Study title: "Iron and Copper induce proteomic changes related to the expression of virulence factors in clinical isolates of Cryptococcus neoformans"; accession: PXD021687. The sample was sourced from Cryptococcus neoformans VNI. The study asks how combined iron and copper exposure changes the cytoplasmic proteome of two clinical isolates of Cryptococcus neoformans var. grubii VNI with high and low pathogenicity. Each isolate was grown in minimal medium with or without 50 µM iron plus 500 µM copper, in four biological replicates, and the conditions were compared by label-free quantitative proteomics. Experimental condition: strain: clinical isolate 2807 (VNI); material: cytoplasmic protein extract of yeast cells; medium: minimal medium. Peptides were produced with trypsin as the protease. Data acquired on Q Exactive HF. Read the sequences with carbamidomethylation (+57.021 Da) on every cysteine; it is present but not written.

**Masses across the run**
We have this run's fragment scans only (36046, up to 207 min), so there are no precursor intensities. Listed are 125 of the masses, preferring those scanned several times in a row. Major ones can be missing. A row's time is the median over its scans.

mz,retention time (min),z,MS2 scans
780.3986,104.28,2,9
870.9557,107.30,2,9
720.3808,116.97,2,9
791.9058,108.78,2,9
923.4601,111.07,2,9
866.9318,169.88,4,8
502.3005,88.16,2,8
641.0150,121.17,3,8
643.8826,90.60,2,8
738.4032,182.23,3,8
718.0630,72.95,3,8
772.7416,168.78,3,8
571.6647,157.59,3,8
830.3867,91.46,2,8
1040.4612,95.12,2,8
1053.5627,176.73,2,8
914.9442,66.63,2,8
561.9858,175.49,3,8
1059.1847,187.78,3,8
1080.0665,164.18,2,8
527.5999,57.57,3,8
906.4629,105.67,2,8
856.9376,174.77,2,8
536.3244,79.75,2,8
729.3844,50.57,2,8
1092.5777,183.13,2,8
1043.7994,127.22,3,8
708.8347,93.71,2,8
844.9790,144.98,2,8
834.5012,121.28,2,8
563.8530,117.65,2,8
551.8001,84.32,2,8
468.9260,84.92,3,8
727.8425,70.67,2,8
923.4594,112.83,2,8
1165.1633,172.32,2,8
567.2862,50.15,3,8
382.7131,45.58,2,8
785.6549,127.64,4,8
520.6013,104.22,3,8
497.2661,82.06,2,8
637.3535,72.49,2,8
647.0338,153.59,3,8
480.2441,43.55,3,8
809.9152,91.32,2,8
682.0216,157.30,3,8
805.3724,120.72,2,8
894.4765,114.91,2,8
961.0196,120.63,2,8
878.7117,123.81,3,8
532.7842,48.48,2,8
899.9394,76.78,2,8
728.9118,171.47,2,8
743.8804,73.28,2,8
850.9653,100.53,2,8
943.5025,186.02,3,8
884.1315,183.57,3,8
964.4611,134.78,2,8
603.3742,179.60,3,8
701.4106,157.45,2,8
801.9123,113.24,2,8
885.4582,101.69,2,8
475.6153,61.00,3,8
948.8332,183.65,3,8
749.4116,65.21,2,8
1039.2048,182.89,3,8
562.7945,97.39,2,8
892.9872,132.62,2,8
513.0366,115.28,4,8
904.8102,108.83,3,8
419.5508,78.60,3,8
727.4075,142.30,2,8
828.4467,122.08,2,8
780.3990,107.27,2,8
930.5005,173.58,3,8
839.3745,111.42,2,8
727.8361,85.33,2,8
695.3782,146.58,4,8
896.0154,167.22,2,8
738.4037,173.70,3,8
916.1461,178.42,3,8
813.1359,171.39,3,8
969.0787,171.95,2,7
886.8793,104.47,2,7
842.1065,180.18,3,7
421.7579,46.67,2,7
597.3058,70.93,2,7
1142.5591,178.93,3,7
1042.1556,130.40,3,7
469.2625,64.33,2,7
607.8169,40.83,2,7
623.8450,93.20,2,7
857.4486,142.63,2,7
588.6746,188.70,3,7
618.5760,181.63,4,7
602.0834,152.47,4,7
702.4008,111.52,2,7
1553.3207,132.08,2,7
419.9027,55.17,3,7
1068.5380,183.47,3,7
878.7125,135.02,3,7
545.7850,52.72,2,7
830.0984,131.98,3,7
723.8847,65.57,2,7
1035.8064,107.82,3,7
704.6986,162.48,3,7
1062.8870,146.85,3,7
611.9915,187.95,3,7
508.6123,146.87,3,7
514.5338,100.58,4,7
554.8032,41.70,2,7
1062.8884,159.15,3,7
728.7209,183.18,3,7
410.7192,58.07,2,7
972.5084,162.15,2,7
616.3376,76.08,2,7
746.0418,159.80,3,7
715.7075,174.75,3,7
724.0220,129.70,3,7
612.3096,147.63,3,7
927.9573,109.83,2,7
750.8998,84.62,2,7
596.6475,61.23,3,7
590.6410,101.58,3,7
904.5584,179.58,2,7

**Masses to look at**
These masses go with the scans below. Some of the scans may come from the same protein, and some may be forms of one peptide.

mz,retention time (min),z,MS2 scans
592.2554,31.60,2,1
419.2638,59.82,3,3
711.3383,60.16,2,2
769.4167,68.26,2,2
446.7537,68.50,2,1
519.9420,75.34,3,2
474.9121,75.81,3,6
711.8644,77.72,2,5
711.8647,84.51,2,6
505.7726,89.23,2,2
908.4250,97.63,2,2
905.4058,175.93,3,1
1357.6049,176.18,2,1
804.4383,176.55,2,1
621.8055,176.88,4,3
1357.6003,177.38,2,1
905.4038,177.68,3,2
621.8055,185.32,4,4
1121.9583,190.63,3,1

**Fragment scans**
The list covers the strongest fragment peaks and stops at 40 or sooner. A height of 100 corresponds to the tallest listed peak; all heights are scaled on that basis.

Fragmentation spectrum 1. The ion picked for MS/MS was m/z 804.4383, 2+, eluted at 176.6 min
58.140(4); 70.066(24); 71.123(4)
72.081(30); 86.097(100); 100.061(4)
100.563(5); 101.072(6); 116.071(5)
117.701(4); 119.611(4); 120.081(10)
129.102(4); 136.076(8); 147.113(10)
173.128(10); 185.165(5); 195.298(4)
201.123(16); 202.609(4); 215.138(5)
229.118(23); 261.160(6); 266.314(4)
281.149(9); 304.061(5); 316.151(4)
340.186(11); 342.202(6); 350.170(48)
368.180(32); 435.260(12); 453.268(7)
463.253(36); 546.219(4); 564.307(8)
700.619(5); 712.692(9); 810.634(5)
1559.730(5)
Assigned peaks: none made
Match: none found

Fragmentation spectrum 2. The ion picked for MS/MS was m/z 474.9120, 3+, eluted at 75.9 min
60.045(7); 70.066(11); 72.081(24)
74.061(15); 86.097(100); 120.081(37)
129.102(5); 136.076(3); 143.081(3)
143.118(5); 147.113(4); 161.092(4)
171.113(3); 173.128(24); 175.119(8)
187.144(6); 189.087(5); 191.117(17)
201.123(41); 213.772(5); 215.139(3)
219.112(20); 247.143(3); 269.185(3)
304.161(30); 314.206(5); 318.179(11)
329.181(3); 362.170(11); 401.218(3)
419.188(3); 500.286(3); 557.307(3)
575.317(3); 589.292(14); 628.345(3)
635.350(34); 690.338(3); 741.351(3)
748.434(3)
Assigned peaks:
y1: 175.119
y2: 304.161
y3: 419.188
y5: 589.292
y6: 690.338
b2: 219.112
b3: 318.179
b6: 575.317
b4-H2O: 401.218
b5-H2O: 500.286
b6-H2O: 557.307
b7-H2O: 628.345
a2: 191.117
int(AV-CO): 143.118
int(ST-CO): 161.092
int(AV): 171.113
int(VT-CO): 173.128
int(TL-CO): 187.144
int(ST): 189.087
int(VT): 201.123
int(TL): 215.139
int(TVGA): 329.181
immonium S: 60.045
immonium V: 72.081
immonium T: 74.061
immonium L/I: 86.097
immonium F: 120.081
Match: FAVTVGASTLGDER - 99%

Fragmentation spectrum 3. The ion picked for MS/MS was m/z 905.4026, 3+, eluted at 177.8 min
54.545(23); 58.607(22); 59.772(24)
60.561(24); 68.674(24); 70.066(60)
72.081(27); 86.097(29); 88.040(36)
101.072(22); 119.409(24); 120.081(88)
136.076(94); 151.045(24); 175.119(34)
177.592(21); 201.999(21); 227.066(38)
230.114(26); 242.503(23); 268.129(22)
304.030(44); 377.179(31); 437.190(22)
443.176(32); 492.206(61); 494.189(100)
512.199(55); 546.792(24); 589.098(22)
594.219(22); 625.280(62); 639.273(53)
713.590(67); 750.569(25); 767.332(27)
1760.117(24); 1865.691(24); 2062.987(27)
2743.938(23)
Assigned peaks:
y1: 175.119
y3: 377.179
y4: 492.206
y5: 639.273
y6: 767.332
b4: 443.176
b2-H2O: 227.066
b5-H2O: 512.199
b6-H2O: 625.280
int(TQ): 230.114
immonium P: 70.066
immonium L/I: 86.097
immonium D: 88.040
immonium Q: 101.072
immonium F: 120.081
immonium Y: 136.076
Match: (+42.01)-SDPTSIAQQFTQFYYQQFDSDR - 90%

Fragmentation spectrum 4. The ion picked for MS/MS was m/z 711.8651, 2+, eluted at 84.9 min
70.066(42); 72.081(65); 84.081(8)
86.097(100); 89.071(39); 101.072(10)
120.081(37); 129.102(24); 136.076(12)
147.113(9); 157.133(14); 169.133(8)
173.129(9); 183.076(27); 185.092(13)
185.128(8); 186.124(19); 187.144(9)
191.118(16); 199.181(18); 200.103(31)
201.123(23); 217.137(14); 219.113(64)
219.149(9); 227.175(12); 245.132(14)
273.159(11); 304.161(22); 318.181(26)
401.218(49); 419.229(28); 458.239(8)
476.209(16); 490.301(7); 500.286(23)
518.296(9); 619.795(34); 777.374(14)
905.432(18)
Same neutral mass as scan 2, at another charge, but 9 min later. Recurring here: that scan's b2, b3 and y2.
Assigned peaks:
y2: 304.161
y4: 476.209
y7: 777.374
y9: 905.432
b2: 219.113
b3: 318.181
b4: 419.229
b5: 518.296
b4-H2O: 401.218
b5-H2O: 500.286
a2: 191.118
a5: 490.301
int(VT-CO): 173.129
int(VT): 201.123
immonium V: 72.081
immonium L/I: 86.097
immonium F: 120.081
Match: FAVTVGASTLGDER - 99%

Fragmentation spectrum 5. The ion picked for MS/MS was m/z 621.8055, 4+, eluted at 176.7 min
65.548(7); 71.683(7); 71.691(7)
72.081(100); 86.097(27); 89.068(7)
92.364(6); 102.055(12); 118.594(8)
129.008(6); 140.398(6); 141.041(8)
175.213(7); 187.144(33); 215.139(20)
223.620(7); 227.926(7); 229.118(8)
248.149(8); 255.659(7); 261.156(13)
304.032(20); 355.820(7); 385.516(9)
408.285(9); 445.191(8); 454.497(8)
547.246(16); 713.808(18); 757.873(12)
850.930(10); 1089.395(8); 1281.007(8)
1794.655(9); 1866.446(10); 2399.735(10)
Assigned peaks:
y2: 261.156
y5: 547.246
b2: 215.139
b4: 445.191
a2: 187.144
int(LD): 229.118
immonium V: 72.081
immonium L/I: 86.097
immonium E: 102.055
Match: TLDDAVDAAVEAGLHFAVAAGNDNK - 60%

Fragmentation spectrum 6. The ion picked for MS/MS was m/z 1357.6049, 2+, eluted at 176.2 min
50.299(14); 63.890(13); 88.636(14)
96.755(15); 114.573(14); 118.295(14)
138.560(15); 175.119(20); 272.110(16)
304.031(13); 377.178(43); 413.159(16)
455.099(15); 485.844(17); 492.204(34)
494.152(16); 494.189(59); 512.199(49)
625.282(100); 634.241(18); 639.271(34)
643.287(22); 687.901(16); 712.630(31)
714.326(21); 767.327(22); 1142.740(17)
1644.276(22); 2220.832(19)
The same neutral mass as scan 3, at another charge, but 2 min earlier. Shared peaks include scan 3's y1, y3, y4, y5 and y6.
Assigned peaks:
y1: 175.119
y3: 377.178
y4: 492.204
y5: 639.271
y6: 767.327
b6: 643.287
b7: 714.326
b5-H2O: 512.199
b6-H2O: 625.282
Match: (+42.01)-SDPTSIAQQFTQFYYQQFDSDR - 90%

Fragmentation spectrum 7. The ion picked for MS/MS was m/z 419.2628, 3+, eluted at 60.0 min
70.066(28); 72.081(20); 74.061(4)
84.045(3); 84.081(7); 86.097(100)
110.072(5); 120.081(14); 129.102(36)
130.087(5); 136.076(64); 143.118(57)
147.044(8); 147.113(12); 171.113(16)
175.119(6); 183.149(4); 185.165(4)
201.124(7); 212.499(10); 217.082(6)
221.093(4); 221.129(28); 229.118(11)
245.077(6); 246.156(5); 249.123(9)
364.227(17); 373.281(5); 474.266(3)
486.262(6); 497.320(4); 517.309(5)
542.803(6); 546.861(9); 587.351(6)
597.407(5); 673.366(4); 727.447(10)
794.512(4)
Assigned peaks:
y1: 147.113
y1++: 74.061
y3: 373.281
y7: 794.512
y10++: 546.861
b2: 221.093
b6: 673.366
y1-H2O: 129.102
y1-NH3: 130.087
int(GI-CO): 143.118
int(GI): 171.113
immonium P: 70.066
immonium K-NH3: 84.081
immonium L/I: 86.097
immonium Y: 136.076
Match: YGIKPNPIIIK - 99%

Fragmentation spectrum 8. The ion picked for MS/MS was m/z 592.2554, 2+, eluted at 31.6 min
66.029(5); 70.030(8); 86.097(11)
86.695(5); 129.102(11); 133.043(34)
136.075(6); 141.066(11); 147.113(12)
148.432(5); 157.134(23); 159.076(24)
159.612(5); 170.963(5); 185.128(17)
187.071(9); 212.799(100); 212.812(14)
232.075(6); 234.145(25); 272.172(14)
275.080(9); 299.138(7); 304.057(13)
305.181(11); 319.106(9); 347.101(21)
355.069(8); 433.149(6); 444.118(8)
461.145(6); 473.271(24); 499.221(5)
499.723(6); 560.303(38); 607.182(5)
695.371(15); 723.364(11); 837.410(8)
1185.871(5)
Assigned peaks:
y1: 147.113
y2: 234.145
y3: 305.181
y5: 473.271
y6: 560.303
y7: 723.364
y8: 837.410
y9++: 499.221
b2: 187.071
b3: 347.101
b4: 461.145
y1-H2O: 129.102
b4-NH3: 444.118
b5-NH3: 607.182
a2: 159.076
a3: 319.106
a4: 433.149
immonium C(cam): 133.043
immonium Y: 136.075
y9++ M+1: 499.723
Match: DACNYSPAASK - 99%

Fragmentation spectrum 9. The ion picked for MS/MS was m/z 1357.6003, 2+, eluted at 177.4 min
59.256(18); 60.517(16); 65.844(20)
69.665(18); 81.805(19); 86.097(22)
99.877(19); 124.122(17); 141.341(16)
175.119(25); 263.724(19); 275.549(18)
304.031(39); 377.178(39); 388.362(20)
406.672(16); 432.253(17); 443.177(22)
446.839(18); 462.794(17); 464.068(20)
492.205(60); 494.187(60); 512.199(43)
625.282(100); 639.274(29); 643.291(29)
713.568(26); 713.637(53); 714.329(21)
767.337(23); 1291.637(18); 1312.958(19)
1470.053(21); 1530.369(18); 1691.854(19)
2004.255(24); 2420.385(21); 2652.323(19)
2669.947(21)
Same neutral mass as scan 3, at another charge and at about the same time. The peaks in common include that scan's b4, y1, y3, y4, y5 and y6.
Assigned peaks:
y1: 175.119
y3: 377.178
y4: 492.205
y5: 639.274
y6: 767.337
b4: 443.177
b6: 643.291
b7: 714.329
b5-H2O: 512.199
b6-H2O: 625.282
immonium L/I: 86.097
Match: (+42.01)-SDPTSIAQQFTQFYYQQFDSDR - 90%

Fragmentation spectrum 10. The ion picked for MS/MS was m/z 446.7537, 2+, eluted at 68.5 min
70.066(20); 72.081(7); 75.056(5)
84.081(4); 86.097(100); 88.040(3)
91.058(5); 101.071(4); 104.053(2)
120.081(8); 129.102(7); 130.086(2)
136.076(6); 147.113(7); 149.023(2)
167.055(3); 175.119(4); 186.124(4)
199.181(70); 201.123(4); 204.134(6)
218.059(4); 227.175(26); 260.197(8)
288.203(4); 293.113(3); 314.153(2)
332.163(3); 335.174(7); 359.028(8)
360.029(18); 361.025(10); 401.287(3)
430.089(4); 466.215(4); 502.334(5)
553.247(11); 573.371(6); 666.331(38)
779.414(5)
Assigned peaks:
y1: 147.113
y2: 204.134
y3: 335.174
y4: 466.215
y5: 553.247
y6: 666.331
y7: 779.414
b2: 227.175
y1-H2O: 129.102
y1-NH3: 130.086
y2-H2O: 186.124
a2: 199.181
int(IS): 201.123
int(ISM-H2O): 314.153
int(ISM): 332.163
immonium K-NH3: 84.081
immonium L/I: 86.097
immonium M: 104.053
Match: IIISMMGK - 99%

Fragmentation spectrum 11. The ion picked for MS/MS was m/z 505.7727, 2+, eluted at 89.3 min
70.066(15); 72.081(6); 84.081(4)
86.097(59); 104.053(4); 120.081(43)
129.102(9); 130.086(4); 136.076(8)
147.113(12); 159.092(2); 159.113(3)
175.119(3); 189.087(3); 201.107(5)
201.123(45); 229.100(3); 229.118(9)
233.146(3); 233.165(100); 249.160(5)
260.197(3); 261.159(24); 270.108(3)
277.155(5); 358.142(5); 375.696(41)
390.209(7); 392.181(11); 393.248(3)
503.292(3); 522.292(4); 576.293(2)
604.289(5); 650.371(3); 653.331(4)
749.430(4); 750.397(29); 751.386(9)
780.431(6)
Assigned peaks: none made
Match: unidentified

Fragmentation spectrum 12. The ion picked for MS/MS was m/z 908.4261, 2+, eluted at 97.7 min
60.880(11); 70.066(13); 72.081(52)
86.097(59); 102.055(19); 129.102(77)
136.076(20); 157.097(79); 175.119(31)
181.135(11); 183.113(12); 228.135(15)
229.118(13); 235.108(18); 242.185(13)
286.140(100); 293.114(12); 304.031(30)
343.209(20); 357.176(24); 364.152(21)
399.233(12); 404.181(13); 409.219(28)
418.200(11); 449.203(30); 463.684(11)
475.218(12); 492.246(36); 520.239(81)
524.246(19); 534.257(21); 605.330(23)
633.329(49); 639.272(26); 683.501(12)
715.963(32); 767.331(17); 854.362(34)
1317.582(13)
Assigned peaks:
y1: 175.119
y3: 409.219
y4: 524.246
y5: 639.272
y6: 767.331
y7: 854.362
b2: 157.097
b3: 286.140
b4: 449.203
b5: 520.239
b6: 633.329
y8-H2O++: 475.218
a2: 129.102
a5: 492.246
a6: 605.330
int(VE): 229.118
int(YA): 235.108
int(EY): 293.114
int(EYA): 364.152
immonium V: 72.081
immonium L/I: 86.097
immonium E: 102.055
immonium Y: 136.076
Match: GVEYALDTISQDDSFR - 99%

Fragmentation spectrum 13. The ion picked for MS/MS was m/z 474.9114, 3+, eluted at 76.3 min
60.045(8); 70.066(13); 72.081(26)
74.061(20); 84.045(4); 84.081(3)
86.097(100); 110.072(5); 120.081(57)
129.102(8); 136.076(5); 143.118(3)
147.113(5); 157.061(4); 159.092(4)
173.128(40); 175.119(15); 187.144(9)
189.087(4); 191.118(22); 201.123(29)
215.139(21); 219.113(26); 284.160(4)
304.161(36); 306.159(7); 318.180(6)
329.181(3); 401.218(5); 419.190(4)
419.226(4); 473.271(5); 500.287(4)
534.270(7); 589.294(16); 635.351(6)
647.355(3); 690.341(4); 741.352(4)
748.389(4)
Same precursor as scan 2 and at about the same time. Recurring here: that scan's b2, b3, y1, y2, y3, y5 and y6.
Assigned peaks:
y1: 175.119
y2: 304.161
y3: 419.190
y5: 589.294
y6: 690.341
b2: 219.113
b3: 318.180
b4: 419.226
b4-H2O: 401.218
b5-H2O: 500.287
a2: 191.118
int(VT-CO): 173.128
int(TL-CO): 187.144
int(ST): 189.087
int(VT): 201.123
int(TL): 215.139
int(TVGA): 329.181
immonium S: 60.045
immonium V: 72.081
immonium T: 74.061
immonium E-H2O: 84.045
immonium L/I: 86.097
immonium F: 120.081
Match: FAVTVGASTLGDER - 99%

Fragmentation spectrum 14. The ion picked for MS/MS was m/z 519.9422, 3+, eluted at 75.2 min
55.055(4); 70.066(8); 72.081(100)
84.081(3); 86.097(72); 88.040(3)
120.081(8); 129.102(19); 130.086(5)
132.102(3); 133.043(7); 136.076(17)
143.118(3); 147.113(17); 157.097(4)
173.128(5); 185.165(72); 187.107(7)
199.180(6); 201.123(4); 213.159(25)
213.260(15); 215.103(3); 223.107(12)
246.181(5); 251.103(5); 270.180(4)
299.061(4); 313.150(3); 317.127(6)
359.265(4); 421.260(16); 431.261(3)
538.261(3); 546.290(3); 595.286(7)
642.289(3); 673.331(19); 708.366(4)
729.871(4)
Assigned peaks:
y1: 147.113
y2: 246.181
y3: 359.265
y10++: 595.286
y12++: 673.331
y13++: 729.871
b2: 213.159
b3: 270.180
y1-H2O: 129.102
y1-NH3: 130.086
a2: 185.165
int(GV): 157.097
int(GVC): 317.127
immonium P: 70.066
immonium V: 72.081
immonium K-NH3: 84.081
immonium L/I: 86.097
immonium D: 88.040
immonium F: 120.081
immonium C(cam): 133.043
Match: VLGVCSPHSFDLVK - 99%

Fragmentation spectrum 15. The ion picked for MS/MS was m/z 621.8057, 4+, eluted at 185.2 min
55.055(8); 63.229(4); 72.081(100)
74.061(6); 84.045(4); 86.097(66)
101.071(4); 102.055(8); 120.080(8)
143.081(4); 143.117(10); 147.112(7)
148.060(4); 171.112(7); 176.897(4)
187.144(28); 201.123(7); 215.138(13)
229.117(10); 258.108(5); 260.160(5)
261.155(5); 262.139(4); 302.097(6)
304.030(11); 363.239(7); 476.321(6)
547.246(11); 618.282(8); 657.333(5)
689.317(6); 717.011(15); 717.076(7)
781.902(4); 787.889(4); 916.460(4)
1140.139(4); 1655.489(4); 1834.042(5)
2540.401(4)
Assigned peaks:
y1: 147.112
y1++: 74.061
y2: 261.155
y5: 547.246
y6: 618.282
y7: 689.317
y13++: 657.333
b2: 215.138
a2: 187.144
int(AA): 143.081
int(AV-CO): 143.117
int(AV): 171.112
int(LD-CO): 201.123
int(LD): 229.117
int(DAA): 258.108
int(DDA): 302.097
immonium V: 72.081
immonium E-H2O: 84.045
immonium L/I: 86.097
immonium E: 102.055
immonium F: 120.080
Match: TLDDAVDAAVEAGLHFAVAAGNDNK - 90%

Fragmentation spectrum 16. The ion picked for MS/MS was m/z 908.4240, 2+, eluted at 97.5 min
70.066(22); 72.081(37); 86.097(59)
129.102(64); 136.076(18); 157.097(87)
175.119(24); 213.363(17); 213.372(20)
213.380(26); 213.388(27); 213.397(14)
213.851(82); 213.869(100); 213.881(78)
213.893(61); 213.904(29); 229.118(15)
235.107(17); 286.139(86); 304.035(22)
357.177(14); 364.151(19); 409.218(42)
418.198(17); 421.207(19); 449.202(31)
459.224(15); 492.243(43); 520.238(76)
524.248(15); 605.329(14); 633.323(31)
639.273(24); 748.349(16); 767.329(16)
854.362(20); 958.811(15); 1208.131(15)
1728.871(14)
Same precursor as scan 12 and at about the same time. The peaks in common include that scan's b5, b6, y1, y3, y4, y5, y6 and y7.
Assigned peaks:
y1: 175.119
y3: 409.218
y4: 524.248
y5: 639.273
y6: 767.329
y7: 854.362
b2: 157.097
b3: 286.139
b4: 449.202
b5: 520.238
b6: 633.323
b7: 748.349
a2: 129.102
a4: 421.207
a5: 492.243
a6: 605.329
int(VE): 229.118
int(YA): 235.107
int(EYA): 364.151
immonium V: 72.081
immonium L/I: 86.097
immonium Y: 136.076
Match: GVEYALDTISQDDSFR - 99%

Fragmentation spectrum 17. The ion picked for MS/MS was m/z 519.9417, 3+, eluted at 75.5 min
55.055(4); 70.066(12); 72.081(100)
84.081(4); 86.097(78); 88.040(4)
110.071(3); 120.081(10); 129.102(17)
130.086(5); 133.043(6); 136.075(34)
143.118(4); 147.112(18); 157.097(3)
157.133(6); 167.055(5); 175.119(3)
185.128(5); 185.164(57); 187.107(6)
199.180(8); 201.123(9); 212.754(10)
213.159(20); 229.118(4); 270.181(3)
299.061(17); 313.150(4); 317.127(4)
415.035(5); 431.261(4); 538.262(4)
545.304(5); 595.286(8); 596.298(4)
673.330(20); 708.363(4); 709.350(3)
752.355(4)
The same precursor as scan 14 and at about the same time. Recurring here: scan 14's b2, b3, y1, y10++ and y12++.
Assigned peaks:
y1: 147.112
y10++: 595.286
y12++: 673.330
b2: 213.159
b3: 270.181
y1-H2O: 129.102
y1-NH3: 130.086
a2: 185.164
int(GV): 157.097
int(DL-CO): 201.123
int(DL): 229.118
int(GVC): 317.127
immonium P: 70.066
immonium V: 72.081
immonium K-NH3: 84.081
immonium L/I: 86.097
immonium D: 88.040
immonium H: 110.071
immonium F: 120.081
immonium C(cam): 133.043
Match: VLGVCSPHSFDLVK - 90%

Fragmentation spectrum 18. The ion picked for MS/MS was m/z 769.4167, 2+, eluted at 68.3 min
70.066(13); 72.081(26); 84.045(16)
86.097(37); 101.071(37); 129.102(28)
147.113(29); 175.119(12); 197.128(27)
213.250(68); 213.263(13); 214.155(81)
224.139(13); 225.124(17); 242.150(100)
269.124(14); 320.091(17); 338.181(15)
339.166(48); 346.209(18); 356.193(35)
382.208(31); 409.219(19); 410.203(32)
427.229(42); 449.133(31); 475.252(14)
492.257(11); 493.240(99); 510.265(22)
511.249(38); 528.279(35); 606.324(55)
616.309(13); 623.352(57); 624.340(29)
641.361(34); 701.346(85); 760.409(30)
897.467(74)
Assigned peaks:
y1: 147.113
y3: 346.209
y4: 475.252
y6: 701.346
y8: 897.467
b2: 242.150
b3: 356.193
b4: 427.229
b5: 528.279
b6: 641.361
y1-H2O: 129.102
b2-H2O: 224.139
b2-NH3: 225.124
b3-H2O: 338.181
b3-NH3: 339.166
b4-H2O: 409.219
b4-NH3: 410.203
b5-H2O: 510.265
b5-NH3: 511.249
b6-H2O: 623.352
b6-NH3: 624.340
a1: 101.071
a2: 214.155
precursor-H2O++: 760.409
int(PV): 197.128
immonium P: 70.066
immonium V: 72.081
immonium E-H2O: 84.045
immonium L/I: 86.097
Match: QLNATLPVPEEAQK - 99%

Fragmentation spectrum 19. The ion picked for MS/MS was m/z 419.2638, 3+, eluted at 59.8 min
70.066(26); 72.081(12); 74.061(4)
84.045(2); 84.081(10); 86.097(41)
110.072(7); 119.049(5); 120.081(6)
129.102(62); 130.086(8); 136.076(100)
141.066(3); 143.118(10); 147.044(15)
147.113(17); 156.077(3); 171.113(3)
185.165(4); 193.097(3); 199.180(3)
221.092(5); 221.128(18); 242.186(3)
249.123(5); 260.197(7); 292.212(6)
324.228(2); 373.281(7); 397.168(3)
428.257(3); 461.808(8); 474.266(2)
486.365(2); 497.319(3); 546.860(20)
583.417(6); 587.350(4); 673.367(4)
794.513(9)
The same precursor as scan 7 and at about the same time. Recurring here: scan 7's b2, b6, y1, y1++, y3, y7 and y10++.
Assigned peaks:
y1: 147.113
y1++: 74.061
y2: 260.197
y3: 373.281
y4: 486.365
y5: 583.417
y5++: 292.212
y7: 794.513
y8++: 461.808
y10++: 546.860
b2: 221.092
b6: 673.367
y1-H2O: 129.102
y1-NH3: 130.086
y2-H2O: 242.186
a2: 193.097
int(GI-CO): 143.118
int(GI): 171.113
int(PII): 324.228
immonium P: 70.066
immonium K-NH3: 84.081
immonium L/I: 86.097
immonium Y: 136.076
Match: YGIKPNPIIIK - 99%

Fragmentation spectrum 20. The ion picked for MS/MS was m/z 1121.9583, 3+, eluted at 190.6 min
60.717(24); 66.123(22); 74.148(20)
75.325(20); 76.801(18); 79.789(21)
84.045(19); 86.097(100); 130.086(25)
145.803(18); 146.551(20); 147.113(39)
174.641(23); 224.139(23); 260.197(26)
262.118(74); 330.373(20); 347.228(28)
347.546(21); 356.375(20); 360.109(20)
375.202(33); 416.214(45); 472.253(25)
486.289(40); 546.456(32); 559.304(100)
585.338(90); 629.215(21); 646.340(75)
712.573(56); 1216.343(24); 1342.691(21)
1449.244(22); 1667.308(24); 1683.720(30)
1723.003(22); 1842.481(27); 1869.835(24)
Assigned peaks:
y1: 147.113
y2: 260.197
y3: 347.228
y5: 559.304
y6: 646.340
b2: 262.118
b3: 375.202
b4: 472.253
b5: 585.338
y1-NH3: 130.086
y13-NH3: 1342.691
int(TLSN): 416.214
immonium Q-NH3: 84.045
immonium L/I: 86.097
Match: FNIPIPQPSITPLSTLLATLSNQTGLSPDSLK - 90%

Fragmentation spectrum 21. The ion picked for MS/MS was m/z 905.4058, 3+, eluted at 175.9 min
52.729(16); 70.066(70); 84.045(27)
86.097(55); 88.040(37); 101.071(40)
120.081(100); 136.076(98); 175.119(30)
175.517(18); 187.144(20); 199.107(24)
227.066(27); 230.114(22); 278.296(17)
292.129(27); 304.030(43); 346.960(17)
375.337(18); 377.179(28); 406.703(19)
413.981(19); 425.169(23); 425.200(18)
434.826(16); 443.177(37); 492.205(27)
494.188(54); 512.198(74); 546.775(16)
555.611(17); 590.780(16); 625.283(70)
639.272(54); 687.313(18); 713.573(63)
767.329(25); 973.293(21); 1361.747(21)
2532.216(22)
The same neutral mass as scan 6, at another charge and at about the same time. The peaks in common include that scan's y1, y3, y4, y5 and y6.
Assigned peaks:
y1: 175.119
y3: 377.179
y4: 492.205
y5: 639.272
y6: 767.329
b4: 443.177
b2-H2O: 227.066
b4-H2O: 425.169
b5-H2O: 512.198
b6-H2O: 625.283
int(PT): 199.107
int(TQ): 230.114
int(YQ): 292.129
immonium P: 70.066
immonium Q-NH3: 84.045
immonium L/I: 86.097
immonium D: 88.040
immonium Q: 101.071
immonium F: 120.081
immonium Y: 136.076
Match: (+42.01)-SDPTSIAQQFTQFYYQQFDSDR - 90%

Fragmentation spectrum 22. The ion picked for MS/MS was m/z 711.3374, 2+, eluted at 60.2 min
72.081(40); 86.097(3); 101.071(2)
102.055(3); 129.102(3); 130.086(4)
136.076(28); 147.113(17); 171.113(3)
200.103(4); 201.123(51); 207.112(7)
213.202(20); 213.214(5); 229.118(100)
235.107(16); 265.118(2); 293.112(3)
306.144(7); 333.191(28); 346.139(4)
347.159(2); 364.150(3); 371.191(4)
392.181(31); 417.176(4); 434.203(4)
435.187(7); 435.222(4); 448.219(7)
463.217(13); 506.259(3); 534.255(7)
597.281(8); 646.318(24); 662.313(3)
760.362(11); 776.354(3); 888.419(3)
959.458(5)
Assigned peaks:
y1: 147.113
y2: 333.191
y3: 448.219
y5: 646.318
y6: 760.362
y7: 888.419
y8: 959.458
y10++: 597.281
b2: 229.118
b3: 392.181
b4: 463.217
b5: 534.255
b6: 662.313
b7: 776.354
y1-H2O: 129.102
y1-NH3: 130.086
a2: 201.123
a4: 435.222
a5: 506.259
int(AQ): 200.103
int(YA-CO): 207.112
int(YA): 235.107
int(EY-CO): 265.118
int(EY): 293.112
int(YAA): 306.144
int(EYA-H2O): 346.139
int(EYA): 364.150
int(YAAQ): 434.203
int(EYAA): 435.187
immonium V: 72.081
immonium Q: 101.071
immonium E: 102.055
immonium Y: 136.076
Match: VEYAAQNPTDWK - 99%

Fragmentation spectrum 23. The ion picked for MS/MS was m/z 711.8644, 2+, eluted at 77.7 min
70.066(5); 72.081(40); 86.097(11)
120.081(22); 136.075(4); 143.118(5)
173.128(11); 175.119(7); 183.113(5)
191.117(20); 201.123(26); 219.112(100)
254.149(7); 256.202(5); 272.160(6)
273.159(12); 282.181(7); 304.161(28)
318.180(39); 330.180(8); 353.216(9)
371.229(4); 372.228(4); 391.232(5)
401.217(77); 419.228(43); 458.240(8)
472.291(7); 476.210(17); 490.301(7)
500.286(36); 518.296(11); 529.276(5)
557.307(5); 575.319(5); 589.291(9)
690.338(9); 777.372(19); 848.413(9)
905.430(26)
Same neutral mass as scan 2, in a different charge state, but 2 min later. Recurring here: scan 2's b2, b3, b6, y1, y2, y5 and y6.
Assigned peaks:
y1: 175.119
y2: 304.161
y4: 476.210
y5: 589.291
y6: 690.338
y7: 777.372
y8: 848.413
y9: 905.430
b2: 219.112
b3: 318.180
b4: 419.228
b5: 518.296
b6: 575.319
b4-H2O: 401.217
b5-H2O: 500.286
b6-H2O: 557.307
a2: 191.117
a4: 391.232
a5: 490.301
int(VT-CO): 173.128
int(VT-H2O): 183.113
int(VT): 201.123
int(AVT-H2O): 254.149
int(AVT): 272.160
int(AVTV): 371.229
immonium V: 72.081
immonium L/I: 86.097
immonium F: 120.081
Match: FAVTVGASTLGDER - 99%

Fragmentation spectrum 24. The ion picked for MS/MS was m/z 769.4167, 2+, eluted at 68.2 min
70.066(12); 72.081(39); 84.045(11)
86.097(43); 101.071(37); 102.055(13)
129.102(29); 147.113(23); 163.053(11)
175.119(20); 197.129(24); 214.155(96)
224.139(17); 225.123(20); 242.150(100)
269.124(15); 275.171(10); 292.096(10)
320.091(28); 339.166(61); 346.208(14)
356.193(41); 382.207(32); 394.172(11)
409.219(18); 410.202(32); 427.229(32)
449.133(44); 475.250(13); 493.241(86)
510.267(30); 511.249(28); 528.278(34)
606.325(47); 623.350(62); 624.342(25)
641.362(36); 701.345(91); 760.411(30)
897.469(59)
Same precursor as scan 18 and at about the same time. The peaks in common include scan 18's b4, b5, b6, y1, y3, y4, y6 and y8.
Assigned peaks:
y1: 147.113
y2: 275.171
y3: 346.208
y4: 475.250
y6: 701.345
y8: 897.469
b2: 242.150
b3: 356.193
b4: 427.229
b5: 528.278
b6: 641.362
y1-H2O: 129.102
b2-H2O: 224.139
b2-NH3: 225.123
b3-NH3: 339.166
b4-H2O: 409.219
b4-NH3: 410.202
b5-H2O: 510.267
b5-NH3: 511.249
b6-H2O: 623.350
a1: 101.071
a2: 214.155
precursor-H2O++: 760.411
int(PV): 197.129
immonium P: 70.066
immonium V: 72.081
immonium E-H2O: 84.045
immonium L/I: 86.097
immonium E: 102.055
Match: QLNATLPVPEEAQK - 99%

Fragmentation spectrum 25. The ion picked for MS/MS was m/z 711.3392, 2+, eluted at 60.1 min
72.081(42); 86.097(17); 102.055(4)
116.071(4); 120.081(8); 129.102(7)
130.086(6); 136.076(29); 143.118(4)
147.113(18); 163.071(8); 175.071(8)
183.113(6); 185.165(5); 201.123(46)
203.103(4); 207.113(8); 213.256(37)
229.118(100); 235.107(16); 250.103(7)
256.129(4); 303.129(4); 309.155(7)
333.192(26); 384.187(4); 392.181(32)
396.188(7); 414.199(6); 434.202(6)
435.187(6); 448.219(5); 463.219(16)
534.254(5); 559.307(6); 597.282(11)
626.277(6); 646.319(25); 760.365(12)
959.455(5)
The same precursor as scan 22 and at about the same time. Shared peaks include scan 22's b5, y1, y2, y3, y5, y6, y8 and y10++.
Assigned peaks:
y1: 147.113
y2: 333.192
y3: 448.219
y5: 646.319
y6: 760.365
y8: 959.455
y10++: 597.282
b2: 229.118
b3: 392.181
b4: 463.219
b5: 534.254
y1-H2O: 129.102
y1-NH3: 130.086
a2: 201.123
int(YA-CO): 207.113
int(YA): 235.107
int(YAAQ): 434.202
int(EYAA): 435.187
immonium V: 72.081
immonium E: 102.055
immonium Y: 136.076
Match: VEYAAQNPTDWK - 99%

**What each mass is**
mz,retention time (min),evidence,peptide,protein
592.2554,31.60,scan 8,DACNYSPAASK,Cerevisin (J9W0L4)
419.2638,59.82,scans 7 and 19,YGIKPNPIIIK,Dehydrogenase (J9VI27)
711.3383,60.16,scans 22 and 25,VEYAAQNPTDWK,Dehydrogenase (J9VI27)
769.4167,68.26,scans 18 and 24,QLNATLPVPEEAQK,Dehydrogenase (J9VI27)
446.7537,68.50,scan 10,IIISMMGK,Dehydrogenase (J9VI27)
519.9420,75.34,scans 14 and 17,VLGVCSPHSFDLVK,Dehydrogenase (J9VI27)
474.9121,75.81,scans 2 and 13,FAVTVGASTLGDER,Cerevisin (J9W0L4)
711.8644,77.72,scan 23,FAVTVGASTLGDER,Cerevisin (J9W0L4)
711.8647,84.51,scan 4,FAVTVGASTLGDER,Cerevisin (J9W0L4)
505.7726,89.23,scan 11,unknown,-
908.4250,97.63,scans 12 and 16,GVEYALDTISQDDSFR,Dehydrogenase (J9VI27)
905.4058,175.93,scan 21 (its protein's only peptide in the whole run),(+42.01)-SDPTSIAQQFTQFYYQQFDSDR,Nuclear transport factor 2 (J9W1Y7) (rests on one peptide)
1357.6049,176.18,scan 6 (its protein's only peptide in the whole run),(+42.01)-SDPTSIAQQFTQFYYQQFDSDR,Nuclear transport factor 2 (J9W1Y7) (rests on one peptide)
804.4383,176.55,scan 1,unknown,-
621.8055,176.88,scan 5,TLDDAVDAAVEAGLHFAVAAGNDNK (uncertain),"Cerevisin (J9W0L4), if the peptide is right"
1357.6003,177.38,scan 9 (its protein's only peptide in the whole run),(+42.01)-SDPTSIAQQFTQFYYQQFDSDR,Nuclear transport factor 2 (J9W1Y7) (rests on one peptide)
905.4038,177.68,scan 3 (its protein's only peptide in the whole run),(+42.01)-SDPTSIAQQFTQFYYQQFDSDR,Nuclear transport factor 2 (J9W1Y7) (rests on one peptide)
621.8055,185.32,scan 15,TLDDAVDAAVEAGLHFAVAAGNDNK,Cerevisin (J9W0L4)
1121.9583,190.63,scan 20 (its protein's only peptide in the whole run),FNIPIPQPSITPLSTLLATLSNQTGLSPDSLK,BAG domain-containing protein (J9VG55) (rests on one peptide)

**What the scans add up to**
- Scans 2, 4, 8, 13, 15 and 23: 3 peptides of Cerevisin (CNAG_04625, J9W0L4). These scans cover residues 314-363 of its 515 residues. Scan 5 may belong here too.
- Scans 7, 10, 12, 14, 16, 17, 18, 19, 22, 24 and 25: 6 peptides of Dehydrogenase (CNAG_06759, J9VI27). These scans cover residues 45-56, 190-203, 230-253, 257-270 and 326-336 of its 364 residues.